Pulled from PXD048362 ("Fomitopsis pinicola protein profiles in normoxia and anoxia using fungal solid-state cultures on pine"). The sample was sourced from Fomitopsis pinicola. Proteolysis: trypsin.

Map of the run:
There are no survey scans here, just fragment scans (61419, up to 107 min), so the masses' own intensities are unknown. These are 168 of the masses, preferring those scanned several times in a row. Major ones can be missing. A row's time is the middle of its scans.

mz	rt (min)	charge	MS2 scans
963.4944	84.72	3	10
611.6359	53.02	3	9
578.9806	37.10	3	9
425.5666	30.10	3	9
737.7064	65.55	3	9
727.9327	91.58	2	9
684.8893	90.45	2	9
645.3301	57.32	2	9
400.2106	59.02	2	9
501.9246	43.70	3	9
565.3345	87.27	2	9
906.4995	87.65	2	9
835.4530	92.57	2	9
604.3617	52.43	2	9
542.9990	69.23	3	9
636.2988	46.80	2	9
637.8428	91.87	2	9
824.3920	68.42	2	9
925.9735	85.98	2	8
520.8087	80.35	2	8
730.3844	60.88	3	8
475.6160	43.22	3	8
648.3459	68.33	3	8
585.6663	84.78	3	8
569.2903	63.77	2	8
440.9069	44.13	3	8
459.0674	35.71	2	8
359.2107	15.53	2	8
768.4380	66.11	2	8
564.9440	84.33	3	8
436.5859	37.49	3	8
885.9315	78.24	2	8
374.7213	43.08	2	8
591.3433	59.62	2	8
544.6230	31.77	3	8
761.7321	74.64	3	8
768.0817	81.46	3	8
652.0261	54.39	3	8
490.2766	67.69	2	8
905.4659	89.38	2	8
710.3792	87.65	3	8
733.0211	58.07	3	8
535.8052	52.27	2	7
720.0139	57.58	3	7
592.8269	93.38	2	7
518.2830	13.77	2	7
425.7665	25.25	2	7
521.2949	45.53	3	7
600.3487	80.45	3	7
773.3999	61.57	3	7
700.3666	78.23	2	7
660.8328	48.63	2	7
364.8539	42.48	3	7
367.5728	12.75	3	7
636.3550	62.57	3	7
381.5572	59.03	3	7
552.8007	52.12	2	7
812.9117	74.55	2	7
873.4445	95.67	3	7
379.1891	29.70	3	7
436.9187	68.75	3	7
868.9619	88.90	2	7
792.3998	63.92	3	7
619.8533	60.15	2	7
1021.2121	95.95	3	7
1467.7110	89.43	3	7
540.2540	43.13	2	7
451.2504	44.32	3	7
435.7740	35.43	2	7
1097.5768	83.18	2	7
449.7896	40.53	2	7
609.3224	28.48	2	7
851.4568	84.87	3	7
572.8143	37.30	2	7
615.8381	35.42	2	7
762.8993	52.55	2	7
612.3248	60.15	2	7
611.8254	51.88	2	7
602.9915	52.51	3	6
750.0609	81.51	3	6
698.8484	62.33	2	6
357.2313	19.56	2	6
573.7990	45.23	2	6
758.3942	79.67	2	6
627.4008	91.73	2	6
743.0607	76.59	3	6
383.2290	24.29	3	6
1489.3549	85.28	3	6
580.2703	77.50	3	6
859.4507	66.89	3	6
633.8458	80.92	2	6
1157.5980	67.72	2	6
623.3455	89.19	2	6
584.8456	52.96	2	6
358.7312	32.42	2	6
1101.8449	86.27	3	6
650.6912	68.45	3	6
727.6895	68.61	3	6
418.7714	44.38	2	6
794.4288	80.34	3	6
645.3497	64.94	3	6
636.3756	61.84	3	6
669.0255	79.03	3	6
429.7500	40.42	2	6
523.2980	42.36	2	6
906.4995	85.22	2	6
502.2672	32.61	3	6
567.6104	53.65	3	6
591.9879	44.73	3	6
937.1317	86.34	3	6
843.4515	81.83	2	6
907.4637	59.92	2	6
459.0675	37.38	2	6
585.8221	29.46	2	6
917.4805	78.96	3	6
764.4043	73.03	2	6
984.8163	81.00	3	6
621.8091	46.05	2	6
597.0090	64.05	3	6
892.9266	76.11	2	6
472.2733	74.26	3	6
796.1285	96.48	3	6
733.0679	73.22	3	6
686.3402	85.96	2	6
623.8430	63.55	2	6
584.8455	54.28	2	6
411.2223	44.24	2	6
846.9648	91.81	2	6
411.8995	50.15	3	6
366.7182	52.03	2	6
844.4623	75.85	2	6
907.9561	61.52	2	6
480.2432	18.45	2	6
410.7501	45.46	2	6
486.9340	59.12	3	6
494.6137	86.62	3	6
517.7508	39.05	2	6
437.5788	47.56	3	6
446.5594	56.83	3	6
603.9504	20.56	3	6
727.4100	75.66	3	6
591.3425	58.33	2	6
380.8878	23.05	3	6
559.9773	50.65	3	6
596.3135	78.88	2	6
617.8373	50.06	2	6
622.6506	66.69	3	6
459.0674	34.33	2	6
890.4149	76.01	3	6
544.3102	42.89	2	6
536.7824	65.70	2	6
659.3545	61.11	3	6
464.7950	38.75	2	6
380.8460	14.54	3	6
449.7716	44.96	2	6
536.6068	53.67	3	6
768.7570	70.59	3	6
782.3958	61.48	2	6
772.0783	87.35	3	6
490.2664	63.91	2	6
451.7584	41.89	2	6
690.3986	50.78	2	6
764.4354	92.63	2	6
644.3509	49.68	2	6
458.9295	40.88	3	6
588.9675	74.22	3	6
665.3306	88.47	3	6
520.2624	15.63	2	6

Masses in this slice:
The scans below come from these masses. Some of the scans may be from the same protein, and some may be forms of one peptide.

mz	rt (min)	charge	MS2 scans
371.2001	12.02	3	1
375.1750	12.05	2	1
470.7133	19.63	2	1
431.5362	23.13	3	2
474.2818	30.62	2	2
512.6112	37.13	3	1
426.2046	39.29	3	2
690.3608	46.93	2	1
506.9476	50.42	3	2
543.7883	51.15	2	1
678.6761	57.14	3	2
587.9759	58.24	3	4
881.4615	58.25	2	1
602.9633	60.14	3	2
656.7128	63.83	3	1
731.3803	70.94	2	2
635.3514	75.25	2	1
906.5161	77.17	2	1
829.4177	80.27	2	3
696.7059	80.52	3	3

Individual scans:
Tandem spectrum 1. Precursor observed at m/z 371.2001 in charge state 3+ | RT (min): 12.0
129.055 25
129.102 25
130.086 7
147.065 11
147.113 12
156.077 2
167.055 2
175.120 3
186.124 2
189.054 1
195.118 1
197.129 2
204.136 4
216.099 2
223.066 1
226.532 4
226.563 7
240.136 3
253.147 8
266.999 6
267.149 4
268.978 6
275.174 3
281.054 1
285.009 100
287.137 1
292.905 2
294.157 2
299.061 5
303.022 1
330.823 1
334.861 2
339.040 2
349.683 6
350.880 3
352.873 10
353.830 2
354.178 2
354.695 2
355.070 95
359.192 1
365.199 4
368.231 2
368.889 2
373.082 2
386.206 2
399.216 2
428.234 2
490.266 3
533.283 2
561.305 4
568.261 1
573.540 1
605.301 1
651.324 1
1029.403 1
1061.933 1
Peptide matches:
1) EKGVHASQAGK	90%
Protein: NAD-binding protein (FOMPIDRAFT_117227, S8FC51, Fomitopsis schrenkii)
Peak annotations:
| m/z | ion |
|---|---|
| 129.102 | y1-H2O |
| 130.086 | y1-NH3 |
| 147.113 | y1 |
| 186.124 | y2-H2O |
| 204.136 | y2 |
| 240.136 | b2-H2O |
| 267.149 | b5-H2O^2 |
| 275.174 | y3 |
| 349.683 | y7^2 |
| 365.199 | prec-H2O^3 |
| 386.206 | y4-NH3 |
| 399.216 | y8^2 |
| 490.266 | y5 |
| 533.283 | b5-H2O |
| 561.305 | y6 |
| 605.301 | b6-NH3 |

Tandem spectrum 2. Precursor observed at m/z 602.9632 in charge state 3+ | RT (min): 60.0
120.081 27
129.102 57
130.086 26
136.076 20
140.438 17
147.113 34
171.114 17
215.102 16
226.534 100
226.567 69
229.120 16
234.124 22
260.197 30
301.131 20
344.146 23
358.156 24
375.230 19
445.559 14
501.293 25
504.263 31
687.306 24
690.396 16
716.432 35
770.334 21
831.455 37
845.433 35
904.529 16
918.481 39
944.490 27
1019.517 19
Peptide matches:
1) YHGISETTSDIVEDLK	99%
Protein: NAD-binding protein (FOMPIDRAFT_117227, S8FC51, Fomitopsis schrenkii)
Peak annotations:
| m/z | ion |
|---|---|
| 129.102 | y1-H2O |
| 130.086 | y1-NH3 |
| 136.076 | Y immonium |
| 147.113 | y1 |
| 171.114 | internal-GI |
| 229.120 | internal-DI |
| 260.197 | y2 |
| 301.131 | b2 |
| 344.146 | internal-VED |
| 358.156 | b3 |
| 375.230 | y3 |
| 504.263 | y4 |
| 687.306 | b6 |
| 716.432 | y6 |
| 770.334 | b7-H2O |
| 831.455 | y7 |
| 918.481 | y8 |
| 1019.517 | y9 |

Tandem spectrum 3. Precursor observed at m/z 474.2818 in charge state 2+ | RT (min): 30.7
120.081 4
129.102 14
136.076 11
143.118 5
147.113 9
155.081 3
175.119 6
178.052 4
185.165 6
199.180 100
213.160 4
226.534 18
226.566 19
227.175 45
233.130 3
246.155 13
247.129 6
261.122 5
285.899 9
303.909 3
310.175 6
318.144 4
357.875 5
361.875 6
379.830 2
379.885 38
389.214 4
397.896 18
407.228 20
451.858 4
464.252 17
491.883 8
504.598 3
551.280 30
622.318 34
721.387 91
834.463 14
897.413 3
Peptide matches:
1) IIVASGPYK	99%
Protein: NAD-binding protein (FOMPIDRAFT_117227, S8FC51, Fomitopsis schrenkii)
Peak annotations:
| m/z | ion |
|---|---|
| 129.102 | y1-H2O |
| 136.076 | Y immonium |
| 147.113 | y1 |
| 155.081 | internal-GP |
| 185.165 | internal-IV-CO |
| 199.180 | a2 |
| 213.160 | internal-IV |
| 227.175 | b2 |
| 233.130 | internal-PY-CO |
| 261.122 | internal-PY |
| 310.175 | y2 |
| 318.144 | internal-GPY |
| 389.214 | y3-H2O |
| 407.228 | y3 |
| 464.252 | y4 |
| 551.280 | y5 |
| 622.318 | y6 |
| 721.387 | y7 |
| 834.463 | y8 |

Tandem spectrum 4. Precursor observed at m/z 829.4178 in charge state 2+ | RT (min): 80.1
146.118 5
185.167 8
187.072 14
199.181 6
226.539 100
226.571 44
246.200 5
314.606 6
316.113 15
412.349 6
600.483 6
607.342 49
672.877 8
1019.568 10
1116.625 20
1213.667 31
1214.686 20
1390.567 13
Peptide matches:
1) (ac)-SGEEPPSTDIITLTR	90%
Protein: Fructose-1,6-bisphosphatase (DAEQUDRAFT_689612, A0A165QZ70, Daedalea quercina)
Peak annotations:
| m/z | ion |
|---|---|
| 187.072 | b2 |
| 316.113 | b3 |
| 607.342 | y11^2 |
| 1019.568 | y9 |
| 1116.625 | y10 |
| 1213.667 | y11 |

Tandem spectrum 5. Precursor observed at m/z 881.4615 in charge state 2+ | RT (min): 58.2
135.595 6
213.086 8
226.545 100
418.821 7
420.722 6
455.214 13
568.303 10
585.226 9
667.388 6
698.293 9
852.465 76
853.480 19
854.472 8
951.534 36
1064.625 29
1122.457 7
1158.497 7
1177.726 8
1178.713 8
Peptide matches:
1) AGDPDELIVPALHGTTR	90%
Protein: NAD-binding protein (FOMPIDRAFT_117227, S8FC51, Fomitopsis schrenkii)
Peak annotations:
| m/z | ion |
|---|---|
| 213.086 | internal-DP |
| 455.214 | internal-PDEL |
| 585.226 | b6 |
| 698.293 | b7 |
| 852.465 | y8 |
| 951.534 | y9 |
| 1064.625 | y10 |
| 1177.726 | y11 |

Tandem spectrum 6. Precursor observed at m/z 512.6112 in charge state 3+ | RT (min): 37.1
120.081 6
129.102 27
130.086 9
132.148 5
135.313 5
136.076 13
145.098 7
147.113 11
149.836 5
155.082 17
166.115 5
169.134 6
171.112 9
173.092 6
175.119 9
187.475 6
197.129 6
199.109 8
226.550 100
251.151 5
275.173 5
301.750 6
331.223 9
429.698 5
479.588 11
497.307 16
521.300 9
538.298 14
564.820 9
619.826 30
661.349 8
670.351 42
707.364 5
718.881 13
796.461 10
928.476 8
Peptide matches:
1) VPTYSTVTQLDRR	99%
Protein: Zn(2)-C6 fungal-type domain-containing protein (FOMPIDRAFT_1030155, S8ECK2, Fomitopsis schrenkii)
Peak annotations:
| m/z | ion |
|---|---|
| 136.076 | Y immonium |
| 166.115 | y2^2 |
| 169.134 | a2 |
| 175.119 | y1 |
| 197.129 | b2 |
| 331.223 | y2 |
| 479.588 | y12^3 |
| 538.298 | y9^2 |
| 619.826 | y10^2 |
| 661.349 | y11-H2O^2 |
| 670.351 | y11^2 |
| 718.881 | y12^2 |

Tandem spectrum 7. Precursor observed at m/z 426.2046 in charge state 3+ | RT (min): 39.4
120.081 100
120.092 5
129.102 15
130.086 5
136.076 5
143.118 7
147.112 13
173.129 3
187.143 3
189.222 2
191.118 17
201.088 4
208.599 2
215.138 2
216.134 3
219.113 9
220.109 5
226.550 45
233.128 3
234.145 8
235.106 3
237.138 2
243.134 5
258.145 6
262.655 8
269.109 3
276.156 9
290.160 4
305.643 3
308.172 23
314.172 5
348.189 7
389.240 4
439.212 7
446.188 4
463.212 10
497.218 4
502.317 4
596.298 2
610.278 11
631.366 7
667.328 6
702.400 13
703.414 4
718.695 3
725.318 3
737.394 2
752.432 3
Peptide matches:
1) AVHMLDFDNSK	99%
Protein: NAD-binding protein (FOMPIDRAFT_117227, S8FC51, Fomitopsis schrenkii)
Peak annotations:
| m/z | ion |
|---|---|
| 120.081 | F immonium |
| 129.102 | y1-H2O |
| 130.086 | y1-NH3 |
| 143.118 | a2 |
| 147.112 | y1 |
| 216.134 | y2-H2O |
| 220.109 | b4^2 |
| 234.145 | y2 |
| 269.109 | internal-HM |
| 290.160 | b3-H2O |
| 305.643 | y5^2 |
| 308.172 | b3 |
| 348.189 | y3 |
| 439.212 | b4 |
| 446.188 | y4-NH3 |
| 463.212 | y4 |
| 497.218 | internal-HMLD |
| 610.278 | y5 |
| 667.328 | b6 |
| 725.318 | y6 |

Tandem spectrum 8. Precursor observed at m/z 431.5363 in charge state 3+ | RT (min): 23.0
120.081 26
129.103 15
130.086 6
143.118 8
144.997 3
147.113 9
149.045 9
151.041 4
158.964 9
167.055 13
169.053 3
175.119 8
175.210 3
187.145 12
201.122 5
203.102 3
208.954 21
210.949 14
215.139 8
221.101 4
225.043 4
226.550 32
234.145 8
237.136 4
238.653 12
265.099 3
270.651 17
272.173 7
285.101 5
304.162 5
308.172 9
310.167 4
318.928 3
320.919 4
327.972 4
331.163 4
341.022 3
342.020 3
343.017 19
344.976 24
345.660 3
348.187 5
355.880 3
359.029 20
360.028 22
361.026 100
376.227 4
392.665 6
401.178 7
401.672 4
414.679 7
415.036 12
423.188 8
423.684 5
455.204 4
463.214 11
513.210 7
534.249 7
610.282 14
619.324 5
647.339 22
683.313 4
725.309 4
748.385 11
Relative to scan 7, the neutral mass is about 16.00 Da heavier. Shared peaks include scan 7's b3, y1, y2, y3, y4, y5 and y6. Shifted by that mass: that scan's b4 to 455.204, b6 to 683.313.
Peptide matches:
1) AVHM(ox)LDFDNSK	99%
Protein: NAD-binding protein (FOMPIDRAFT_117227, S8FC51, Fomitopsis schrenkii)
Peak annotations:
| m/z | ion |
|---|---|
| 120.081 | F immonium |
| 129.103 | y1-H2O |
| 130.086 | y1-NH3 |
| 143.118 | a2 |
| 147.113 | y1 |
| 234.145 | y2 |
| 308.172 | b3 |
| 331.163 | y3-NH3 |
| 348.187 | y3 |
| 455.204 | b4 |
| 463.214 | y4 |
| 610.282 | y5 |
| 619.324 | b6-CH4SO |
| 683.313 | b6 |
| 725.309 | y6 |

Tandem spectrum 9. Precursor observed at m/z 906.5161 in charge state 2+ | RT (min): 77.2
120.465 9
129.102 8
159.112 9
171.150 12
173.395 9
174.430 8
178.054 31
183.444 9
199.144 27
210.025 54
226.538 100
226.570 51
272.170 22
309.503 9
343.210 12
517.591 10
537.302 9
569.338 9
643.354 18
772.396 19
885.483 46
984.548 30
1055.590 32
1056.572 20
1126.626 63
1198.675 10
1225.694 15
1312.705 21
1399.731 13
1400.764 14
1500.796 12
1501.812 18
Peptide matches:
1) VVITSSVAAVLETQAAPR	99%
Protein: NAD-binding protein (FOMPIDRAFT_117227, S8FC51, Fomitopsis schrenkii)
Peak annotations:
| m/z | ion |
|---|---|
| 171.150 | a2 |
| 199.144 | b2 |
| 272.170 | y2 |
| 343.210 | y3 |
| 569.338 | b6-H2O |
| 643.354 | y6 |
| 772.396 | y7 |
| 885.483 | y8 |
| 984.548 | y9 |
| 1055.590 | y10 |
| 1126.626 | y11 |
| 1225.694 | y12 |
| 1500.796 | y15 |
| 1501.812 | y15 M+1 |

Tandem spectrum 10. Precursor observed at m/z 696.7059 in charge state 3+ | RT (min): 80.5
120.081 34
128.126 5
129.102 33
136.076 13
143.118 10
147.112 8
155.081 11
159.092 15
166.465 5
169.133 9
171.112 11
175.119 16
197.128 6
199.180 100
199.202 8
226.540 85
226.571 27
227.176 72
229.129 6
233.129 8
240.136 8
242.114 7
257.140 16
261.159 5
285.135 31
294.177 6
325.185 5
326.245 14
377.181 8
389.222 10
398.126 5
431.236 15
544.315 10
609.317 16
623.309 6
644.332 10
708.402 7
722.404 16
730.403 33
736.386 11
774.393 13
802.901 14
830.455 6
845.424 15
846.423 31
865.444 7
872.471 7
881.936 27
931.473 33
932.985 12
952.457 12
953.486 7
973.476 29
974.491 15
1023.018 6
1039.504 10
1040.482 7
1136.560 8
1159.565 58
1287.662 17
Peptide matches:
1) IIVASGPYKWQDWINAAR	99%
Protein: NAD-binding protein (FOMPIDRAFT_117227, S8FC51, Fomitopsis schrenkii)
Peak annotations:
| m/z | ion |
|---|---|
| 136.076 | Y immonium |
| 143.118 | internal-VA-CO |
| 155.081 | internal-GP |
| 159.092 | W immonium |
| 171.112 | internal-VA |
| 175.119 | y1 |
| 199.180 | a2 |
| 227.176 | b2 |
| 229.129 | y2-NH3 |
| 242.114 | internal-SGP |
| 326.245 | b3 |
| 431.236 | y4 |
| 544.315 | y5 |
| 644.332 | y10^2 |
| 730.403 | y6 |
| 774.393 | y12^2 |
| 802.901 | y13^2 |
| 845.424 | y7 |
| 846.423 | y14^2 |
| 881.936 | y15^2 |
| 931.473 | y16^2 |
| 973.476 | y8 |
| 1159.565 | y9 |
| 1287.662 | y10 |

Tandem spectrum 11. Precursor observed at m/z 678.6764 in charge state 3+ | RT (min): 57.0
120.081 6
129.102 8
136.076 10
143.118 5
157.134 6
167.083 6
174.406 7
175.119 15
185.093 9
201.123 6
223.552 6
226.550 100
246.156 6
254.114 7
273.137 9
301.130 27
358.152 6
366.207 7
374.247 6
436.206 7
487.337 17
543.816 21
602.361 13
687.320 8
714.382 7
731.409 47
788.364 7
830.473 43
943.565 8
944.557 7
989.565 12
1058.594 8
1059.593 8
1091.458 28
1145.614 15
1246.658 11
Against scan 2, the neutral mass is about 227.14 Da heavier. Recurring here: scan 2's b2, b3 and b6. Moved by the same mass: scan 2's y1 to 374.247 (y3 here), y2 to 487.337 (y4 here), y3 to 602.361 (y5 here), y4 to 731.409 (y6 here), y6 to 943.565 (y8 here).
Peptide matches:
1) YHGISETTSDIVEDLKAR	99%
Protein: NAD-binding protein (FOMPIDRAFT_117227, S8FC51, Fomitopsis schrenkii)
Peak annotations:
| m/z | ion |
|---|---|
| 136.076 | Y immonium |
| 175.119 | y1 |
| 201.123 | internal-IS |
| 246.156 | y2 |
| 273.137 | a2 |
| 301.130 | b2 |
| 358.152 | b3 |
| 366.207 | y6^2 |
| 374.247 | y3 |
| 436.206 | b8-H2O^2 |
| 487.337 | y4 |
| 602.361 | y5 |
| 687.320 | b6 |
| 714.382 | y6-NH3 |
| 731.409 | y6 |
| 788.364 | b7 |
| 830.473 | y7 |
| 943.565 | y8 |
| 1058.594 | y9 |
| 1059.593 | y9 M+1 |
| 1091.458 | b10 |
| 1145.614 | y10 |
| 1246.658 | y11 |

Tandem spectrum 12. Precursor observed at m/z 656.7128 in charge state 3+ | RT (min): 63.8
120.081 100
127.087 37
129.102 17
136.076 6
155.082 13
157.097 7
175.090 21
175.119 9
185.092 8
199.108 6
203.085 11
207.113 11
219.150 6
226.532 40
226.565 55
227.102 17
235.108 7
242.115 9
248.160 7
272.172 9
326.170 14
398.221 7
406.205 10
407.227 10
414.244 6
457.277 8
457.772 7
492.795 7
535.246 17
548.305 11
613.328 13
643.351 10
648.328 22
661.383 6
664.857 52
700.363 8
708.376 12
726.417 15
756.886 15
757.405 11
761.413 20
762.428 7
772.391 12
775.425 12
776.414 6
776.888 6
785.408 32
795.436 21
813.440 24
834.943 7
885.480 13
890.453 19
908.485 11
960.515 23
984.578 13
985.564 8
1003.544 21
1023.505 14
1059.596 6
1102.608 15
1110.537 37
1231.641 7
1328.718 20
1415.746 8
Compared with scan 9, the neutral mass is about 156.10 Da heavier. Shared peaks include that scan's y2, y6, y7 and y8.
Peptide matches:
1) RVVITSSVAAVLETQAAPR	90%
Protein: NAD-binding protein (FOMPIDRAFT_117227, S8FC51, Fomitopsis schrenkii)
Peak annotations:
| m/z | ion |
|---|---|
| 120.081 | b2-NH3^2 |
| 175.119 | y1 |
| 272.172 | y2 |
| 414.244 | y4 |
| 457.277 | b9^2 |
| 492.795 | b10^2 |
| 643.351 | y6 |
| 726.417 | b7-NH3 |
| 772.391 | y7 |
| 885.480 | y8 |
| 984.578 | b10 |

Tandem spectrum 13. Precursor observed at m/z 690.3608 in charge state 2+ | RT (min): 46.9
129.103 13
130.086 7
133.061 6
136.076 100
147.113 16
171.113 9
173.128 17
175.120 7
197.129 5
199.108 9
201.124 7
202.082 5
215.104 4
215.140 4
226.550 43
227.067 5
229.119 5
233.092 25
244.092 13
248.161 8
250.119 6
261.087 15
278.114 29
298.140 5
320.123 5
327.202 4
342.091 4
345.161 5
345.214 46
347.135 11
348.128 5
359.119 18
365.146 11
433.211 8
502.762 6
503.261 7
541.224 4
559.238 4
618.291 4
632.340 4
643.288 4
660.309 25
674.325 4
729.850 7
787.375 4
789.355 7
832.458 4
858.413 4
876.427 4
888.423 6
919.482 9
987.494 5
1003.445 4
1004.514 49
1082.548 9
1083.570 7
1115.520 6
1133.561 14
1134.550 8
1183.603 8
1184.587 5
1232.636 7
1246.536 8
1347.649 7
Peptide matches:
1) VPTYSTVTQLDR	99%
Protein: Zn(2)-C6 fungal-type domain-containing protein (FOMPIDRAFT_1030155, S8ECK2, Fomitopsis schrenkii)
Peak annotations:
| m/z | ion |
|---|---|
| 136.076 | Y immonium |
| 175.120 | y1 |
| 197.129 | b2 |
| 632.340 | y5 |
| 832.458 | y7 |
| 919.482 | y8 |
| 1082.548 | y9 |
| 1183.603 | y10 |
Looks chimeric with: YNSLDQDVEPGSRFDPTK, charge 3, m/z 689.99; its peaks: y1 147.113, y2 248.161, b2 278.114, y3 345.214, b3 365.146, y10 1133.561, y11 1232.636

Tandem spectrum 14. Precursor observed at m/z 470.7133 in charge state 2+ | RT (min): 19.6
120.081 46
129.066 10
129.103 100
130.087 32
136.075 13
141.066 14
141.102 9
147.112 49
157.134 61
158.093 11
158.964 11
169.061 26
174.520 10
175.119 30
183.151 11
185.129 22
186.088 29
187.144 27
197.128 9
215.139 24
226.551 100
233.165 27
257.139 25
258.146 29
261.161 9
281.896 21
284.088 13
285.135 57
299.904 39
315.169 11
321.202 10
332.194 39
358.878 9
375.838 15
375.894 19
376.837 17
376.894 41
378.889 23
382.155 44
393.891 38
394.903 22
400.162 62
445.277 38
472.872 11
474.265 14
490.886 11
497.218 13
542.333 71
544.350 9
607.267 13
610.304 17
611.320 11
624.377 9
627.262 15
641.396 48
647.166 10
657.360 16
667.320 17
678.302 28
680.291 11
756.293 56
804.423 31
Peptide matches: no confident match
A peptide near this m/z would explain some peaks: HFDPIGQK, charge 2, m/z 471.25; its peaks: y1 147.112, b2 285.135, y3 332.194, b3 400.162, y4 445.277, y5 542.333, y6 657.360, b6 667.320, y7 804.423

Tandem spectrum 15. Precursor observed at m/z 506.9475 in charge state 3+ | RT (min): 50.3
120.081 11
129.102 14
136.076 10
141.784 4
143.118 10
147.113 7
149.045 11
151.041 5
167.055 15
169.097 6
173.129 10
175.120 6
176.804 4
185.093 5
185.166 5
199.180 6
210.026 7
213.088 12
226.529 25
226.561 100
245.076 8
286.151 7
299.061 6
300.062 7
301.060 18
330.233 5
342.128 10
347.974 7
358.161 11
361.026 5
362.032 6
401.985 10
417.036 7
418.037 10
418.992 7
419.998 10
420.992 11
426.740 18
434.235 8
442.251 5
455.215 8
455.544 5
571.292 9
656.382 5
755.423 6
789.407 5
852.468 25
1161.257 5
Peptide matches:
1) PDELIVPALHGTTR	99%
Protein: NAD-binding protein (FOMPIDRAFT_117227, S8FC51, Fomitopsis schrenkii)
Peak annotations:
| m/z | ion |
|---|---|
| 175.120 | y1 |
| 185.093 | a2 |
| 213.088 | b2 |
| 286.151 | y5^2 |
| 342.128 | b3 |
| 358.161 | internal-DEL |
| 426.740 | y8^2 |
| 434.235 | y4 |
| 455.215 | b4 |
| 571.292 | y5 |
| 755.423 | y7 |
| 852.468 | y8 |

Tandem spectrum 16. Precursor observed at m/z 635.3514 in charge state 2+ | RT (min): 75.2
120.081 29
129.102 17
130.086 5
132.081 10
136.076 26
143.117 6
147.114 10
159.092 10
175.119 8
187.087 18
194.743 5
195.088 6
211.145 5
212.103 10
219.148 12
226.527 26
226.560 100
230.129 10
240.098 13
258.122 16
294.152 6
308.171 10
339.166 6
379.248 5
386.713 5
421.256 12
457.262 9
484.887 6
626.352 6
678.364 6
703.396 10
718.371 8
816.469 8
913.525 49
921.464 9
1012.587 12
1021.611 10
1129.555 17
Peptide matches:
1) QEVPLQWLTR	99%
Protein: Uncharacterized protein (FOMPIDRAFT_1044501, S8EPI0, Fomitopsis schrenkii)
Peak annotations:
| m/z | ion |
|---|---|
| 159.092 | W immonium |
| 175.119 | y1 |
| 240.098 | b2-H2O |
| 339.166 | b3-H2O |
| 457.262 | y7^2 |
| 626.352 | prec-H2O^2 |
| 703.396 | y5 |
| 816.469 | y6 |
| 913.525 | y7 |
| 1012.587 | y8 |

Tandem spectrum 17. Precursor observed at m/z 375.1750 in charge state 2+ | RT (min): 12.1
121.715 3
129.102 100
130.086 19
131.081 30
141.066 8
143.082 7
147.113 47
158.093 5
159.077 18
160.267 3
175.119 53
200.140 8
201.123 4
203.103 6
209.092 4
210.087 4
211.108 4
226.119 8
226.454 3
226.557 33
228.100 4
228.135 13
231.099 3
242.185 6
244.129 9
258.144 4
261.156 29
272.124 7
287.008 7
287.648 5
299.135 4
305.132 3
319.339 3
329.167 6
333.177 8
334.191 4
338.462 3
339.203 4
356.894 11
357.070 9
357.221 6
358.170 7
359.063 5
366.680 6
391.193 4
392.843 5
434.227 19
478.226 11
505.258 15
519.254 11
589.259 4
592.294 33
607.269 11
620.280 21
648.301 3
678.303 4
Peptide matches:
1) AAESSER	95%
Protein: Uncharacterized protein (FOMPIDRAFT_1044501, S8EPI0, Fomitopsis schrenkii)
Peak annotations:
| m/z | ion |
|---|---|
| 143.082 | b2 |
| 158.093 | y1-NH3 |
| 175.119 | y1 |
| 244.129 | a3 |
| 272.124 | b3 |
| 391.193 | y3 |
| 478.226 | y4 |
| 589.259 | y5-H2O |
| 607.269 | y5 |
| 678.303 | y6 |

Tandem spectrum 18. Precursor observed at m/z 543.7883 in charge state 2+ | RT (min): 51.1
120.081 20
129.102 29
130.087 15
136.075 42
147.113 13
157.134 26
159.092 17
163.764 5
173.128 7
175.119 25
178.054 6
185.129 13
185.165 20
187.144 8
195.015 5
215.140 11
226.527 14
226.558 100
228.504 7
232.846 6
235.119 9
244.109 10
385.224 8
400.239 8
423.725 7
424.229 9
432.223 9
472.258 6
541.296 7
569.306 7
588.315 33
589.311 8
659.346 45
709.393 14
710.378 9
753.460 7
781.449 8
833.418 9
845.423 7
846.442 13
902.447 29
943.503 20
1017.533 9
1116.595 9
Peptide matches:
1) ALGWAGVAADR	99%
Protein: Uncharacterized protein (FOMPIDRAFT_1044501, S8EPI0, Fomitopsis schrenkii)
Peak annotations:
| m/z | ion |
|---|---|
| 157.134 | a2 |
| 159.092 | W immonium |
| 175.119 | y1 |
| 185.129 | b2 |
| 432.223 | y4 |
| 588.315 | y6 |
| 659.346 | y7 |
| 845.423 | y8 |
| 902.447 | y9 |

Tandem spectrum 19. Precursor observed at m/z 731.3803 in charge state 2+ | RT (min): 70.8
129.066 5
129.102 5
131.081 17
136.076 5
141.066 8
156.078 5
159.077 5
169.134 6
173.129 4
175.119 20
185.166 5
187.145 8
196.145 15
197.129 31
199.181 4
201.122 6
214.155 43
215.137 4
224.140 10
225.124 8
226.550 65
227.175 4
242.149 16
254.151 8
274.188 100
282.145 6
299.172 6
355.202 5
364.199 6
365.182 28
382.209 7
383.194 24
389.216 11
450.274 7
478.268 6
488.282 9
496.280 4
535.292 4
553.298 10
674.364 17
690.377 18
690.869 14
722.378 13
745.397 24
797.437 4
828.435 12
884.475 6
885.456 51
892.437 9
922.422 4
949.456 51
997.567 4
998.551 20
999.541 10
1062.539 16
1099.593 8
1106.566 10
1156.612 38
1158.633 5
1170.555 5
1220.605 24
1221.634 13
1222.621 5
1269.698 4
Peptide matches:
1) QLGTLGM(ox)AWVDVR	99%
Protein: NAD-binding protein (FOMPIDRAFT_117227, S8FC51, Fomitopsis schrenkii)
Peak annotations:
| m/z | ion |
|---|---|
| 131.081 | internal-GT-CO |
| 141.066 | internal-GT-H2O |
| 159.077 | internal-GT |
| 175.119 | y1 |
| 187.145 | internal-TL-CO |
| 197.129 | internal-TL-H2O |
| 214.155 | a2 |
| 215.137 | internal-TL |
| 224.140 | b2-H2O |
| 225.124 | b2-NH3 |
| 242.149 | b2 |
| 274.188 | y2 |
| 282.145 | b3-NH3 |
| 299.172 | b3 |
| 364.199 | y6-H2O^2 |
| 382.209 | b4-H2O |
| 383.194 | b4-NH3 |
| 389.216 | y3 |
| 488.282 | y4 |
| 496.280 | b5-NH3 |
| 553.298 | b6-NH3 |
| 674.364 | y5 |
| 722.378 | prec-H2O^2 |
| 745.397 | y6 |
| 828.435 | y7-CH4SO |
| 885.456 | y8-CH4SO |
| 892.437 | y7 |
| 949.456 | y8 |
| 1062.539 | y9 |
| 1099.593 | y10-CH4SO |
| 1156.612 | y11-CH4SO |
| 1170.555 | b11-H2O |
| 1220.605 | y11 |
| 1269.698 | y12-CH4SO |

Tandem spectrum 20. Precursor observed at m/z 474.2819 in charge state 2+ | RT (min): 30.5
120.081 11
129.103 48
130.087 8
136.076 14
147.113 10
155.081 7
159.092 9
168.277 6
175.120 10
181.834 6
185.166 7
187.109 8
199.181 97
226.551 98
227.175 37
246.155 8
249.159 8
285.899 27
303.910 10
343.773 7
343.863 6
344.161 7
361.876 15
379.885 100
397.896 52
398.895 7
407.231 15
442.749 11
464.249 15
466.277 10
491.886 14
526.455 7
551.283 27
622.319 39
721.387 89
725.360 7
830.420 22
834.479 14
Same precursor as scan 3 and at about the same time. The peaks in common include that scan's b2, y1, y3, y4, y5, y6, y7 and y8.
Peptide matches:
1) IIVASGPYK	99%
Protein: NAD-binding protein (FOMPIDRAFT_117227, S8FC51, Fomitopsis schrenkii)
Peak annotations:
| m/z | ion |
|---|---|
| 129.103 | y1-H2O |
| 130.087 | y1-NH3 |
| 136.076 | Y immonium |
| 147.113 | y1 |
| 155.081 | internal-GP |
| 199.181 | a2 |
| 227.175 | b2 |
| 407.231 | y3 |
| 464.249 | y4 |
| 551.283 | y5 |
| 622.319 | y6 |
| 721.387 | y7 |
| 834.479 | y8 |

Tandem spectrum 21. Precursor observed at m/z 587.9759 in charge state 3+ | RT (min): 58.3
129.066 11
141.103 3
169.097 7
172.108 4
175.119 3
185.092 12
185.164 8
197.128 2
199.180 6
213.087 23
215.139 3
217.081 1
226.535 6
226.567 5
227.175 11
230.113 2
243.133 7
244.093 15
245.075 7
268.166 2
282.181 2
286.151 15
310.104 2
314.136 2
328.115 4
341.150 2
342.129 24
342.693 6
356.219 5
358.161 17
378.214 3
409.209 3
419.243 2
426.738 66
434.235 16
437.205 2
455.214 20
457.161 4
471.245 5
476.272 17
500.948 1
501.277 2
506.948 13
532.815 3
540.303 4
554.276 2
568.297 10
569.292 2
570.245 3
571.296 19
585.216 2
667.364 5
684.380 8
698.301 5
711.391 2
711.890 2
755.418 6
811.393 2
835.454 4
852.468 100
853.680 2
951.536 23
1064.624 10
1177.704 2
The same neutral mass as scan 5, in a different charge state and at about the same time. Shared peaks include scan 5's b6, b7, y8, y9, y10 and y11.
Peptide matches:
1) AGDPDELIVPALHGTTR	99%
Protein: NAD-binding protein (FOMPIDRAFT_117227, S8FC51, Fomitopsis schrenkii)
Peak annotations:
| m/z | ion |
|---|---|
| 129.066 | b2 |
| 141.103 | internal-PA-CO |
| 169.097 | internal-PA |
| 175.119 | y1 |
| 185.092 | internal-DP-CO |
| 197.128 | internal-VP |
| 199.180 | internal-LI-CO |
| 213.087 | internal-DP |
| 215.139 | internal-EL-CO |
| 217.081 | internal-DE-CO |
| 227.175 | internal-LI |
| 243.133 | internal-EL |
| 244.093 | b3 |
| 245.075 | internal-DE |
| 268.166 | internal-VPA |
| 282.181 | internal-PAL |
| 286.151 | y5^2 |
| 328.115 | internal-DPD |
| 341.150 | b4 |
| 342.129 | internal-PDE |
| 342.693 | y6^2 |
| 356.219 | internal-ELI |
| 358.161 | internal-DEL |
| 378.214 | y7^2 |
| 419.243 | internal-PALH |
| 426.738 | y8^2 |
| 434.235 | y4 |
| 455.214 | internal-PDEL |
| 471.245 | internal-DELI |
| 476.272 | y9^2 |
| 506.948 | y14^3 |
| 532.815 | y10^2 |
| 568.297 | internal-PDELI |
| 571.296 | y5 |
| 585.216 | b6 |
| 667.364 | internal-PDELIV |
| 684.380 | y6 |
| 698.301 | b7 |
| 711.391 | y13^2 |
| 711.890 | y13^2 M+1 |
| 755.418 | y7 |
| 852.468 | y8 |
| 951.536 | y9 |
| 1064.624 | y10 |
| 1177.704 | y11 |

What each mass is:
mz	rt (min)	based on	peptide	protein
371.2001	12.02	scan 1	EKGVHASQAGK	NAD-binding protein (S8FC51)
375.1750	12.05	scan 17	AAESSER	Uncharacterized protein (S8EPI0)
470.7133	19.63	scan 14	unknown	-
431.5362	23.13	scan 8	AVHM(ox)LDFDNSK	NAD-binding protein (S8FC51)
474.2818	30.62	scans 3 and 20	IIVASGPYK	NAD-binding protein (S8FC51)
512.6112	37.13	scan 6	VPTYSTVTQLDRR	Zn(2)-C6 fungal-type domain-containing protein (S8ECK2)
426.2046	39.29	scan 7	AVHMLDFDNSK	NAD-binding protein (S8FC51)
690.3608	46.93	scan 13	VPTYSTVTQLDR	Zn(2)-C6 fungal-type domain-containing protein (S8ECK2)
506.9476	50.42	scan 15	PDELIVPALHGTTR	NAD-binding protein (S8FC51)
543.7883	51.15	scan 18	ALGWAGVAADR	Uncharacterized protein (S8EPI0)
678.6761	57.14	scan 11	YHGISETTSDIVEDLKAR	NAD-binding protein (S8FC51)
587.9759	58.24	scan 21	AGDPDELIVPALHGTTR	NAD-binding protein (S8FC51)
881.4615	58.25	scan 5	AGDPDELIVPALHGTTR	NAD-binding protein (S8FC51)
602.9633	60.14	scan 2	YHGISETTSDIVEDLK	NAD-binding protein (S8FC51)
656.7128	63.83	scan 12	RVVITSSVAAVLETQAAPR	NAD-binding protein (S8FC51)
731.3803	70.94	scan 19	QLGTLGM(ox)AWVDVR	NAD-binding protein (S8FC51)
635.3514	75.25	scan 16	QEVPLQWLTR	Uncharacterized protein (S8EPI0)
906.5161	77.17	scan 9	VVITSSVAAVLETQAAPR	NAD-binding protein (S8FC51)
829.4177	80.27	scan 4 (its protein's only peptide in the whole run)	(ac)-SGEEPPSTDIITLTR	Fructose-1,6-bisphosphatase (A0A165QZ70) (rests on one peptide)
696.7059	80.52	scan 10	IIVASGPYKWQDWINAAR	NAD-binding protein (S8FC51)

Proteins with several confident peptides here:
- Scans 1, 2, 3, 5, 7, 8, 9, 10, 11, 12, 15, 19, 20 and 21: 11 peptides of NAD-binding protein (FOMPIDRAFT_117227, S8FC51, Fomitopsis schrenkii). These scans cover residues 92-108, 122-140, 157-167, 236-248, 268-285, 303-313 and 322-339 of its 342 residues.
- Scans 6 and 13: 2 peptides of Zn(2)-C6 fungal-type domain-containing protein (FOMPIDRAFT_1030155, S8ECK2, Fomitopsis schrenkii). These scans cover residues 466-478 of its 862 residues.
- Scans 16, 17 and 18: 3 peptides of Uncharacterized protein (FOMPIDRAFT_1044501, S8EPI0, Fomitopsis schrenkii). These scans cover residues 383-399 and 484-494 of its 530 residues.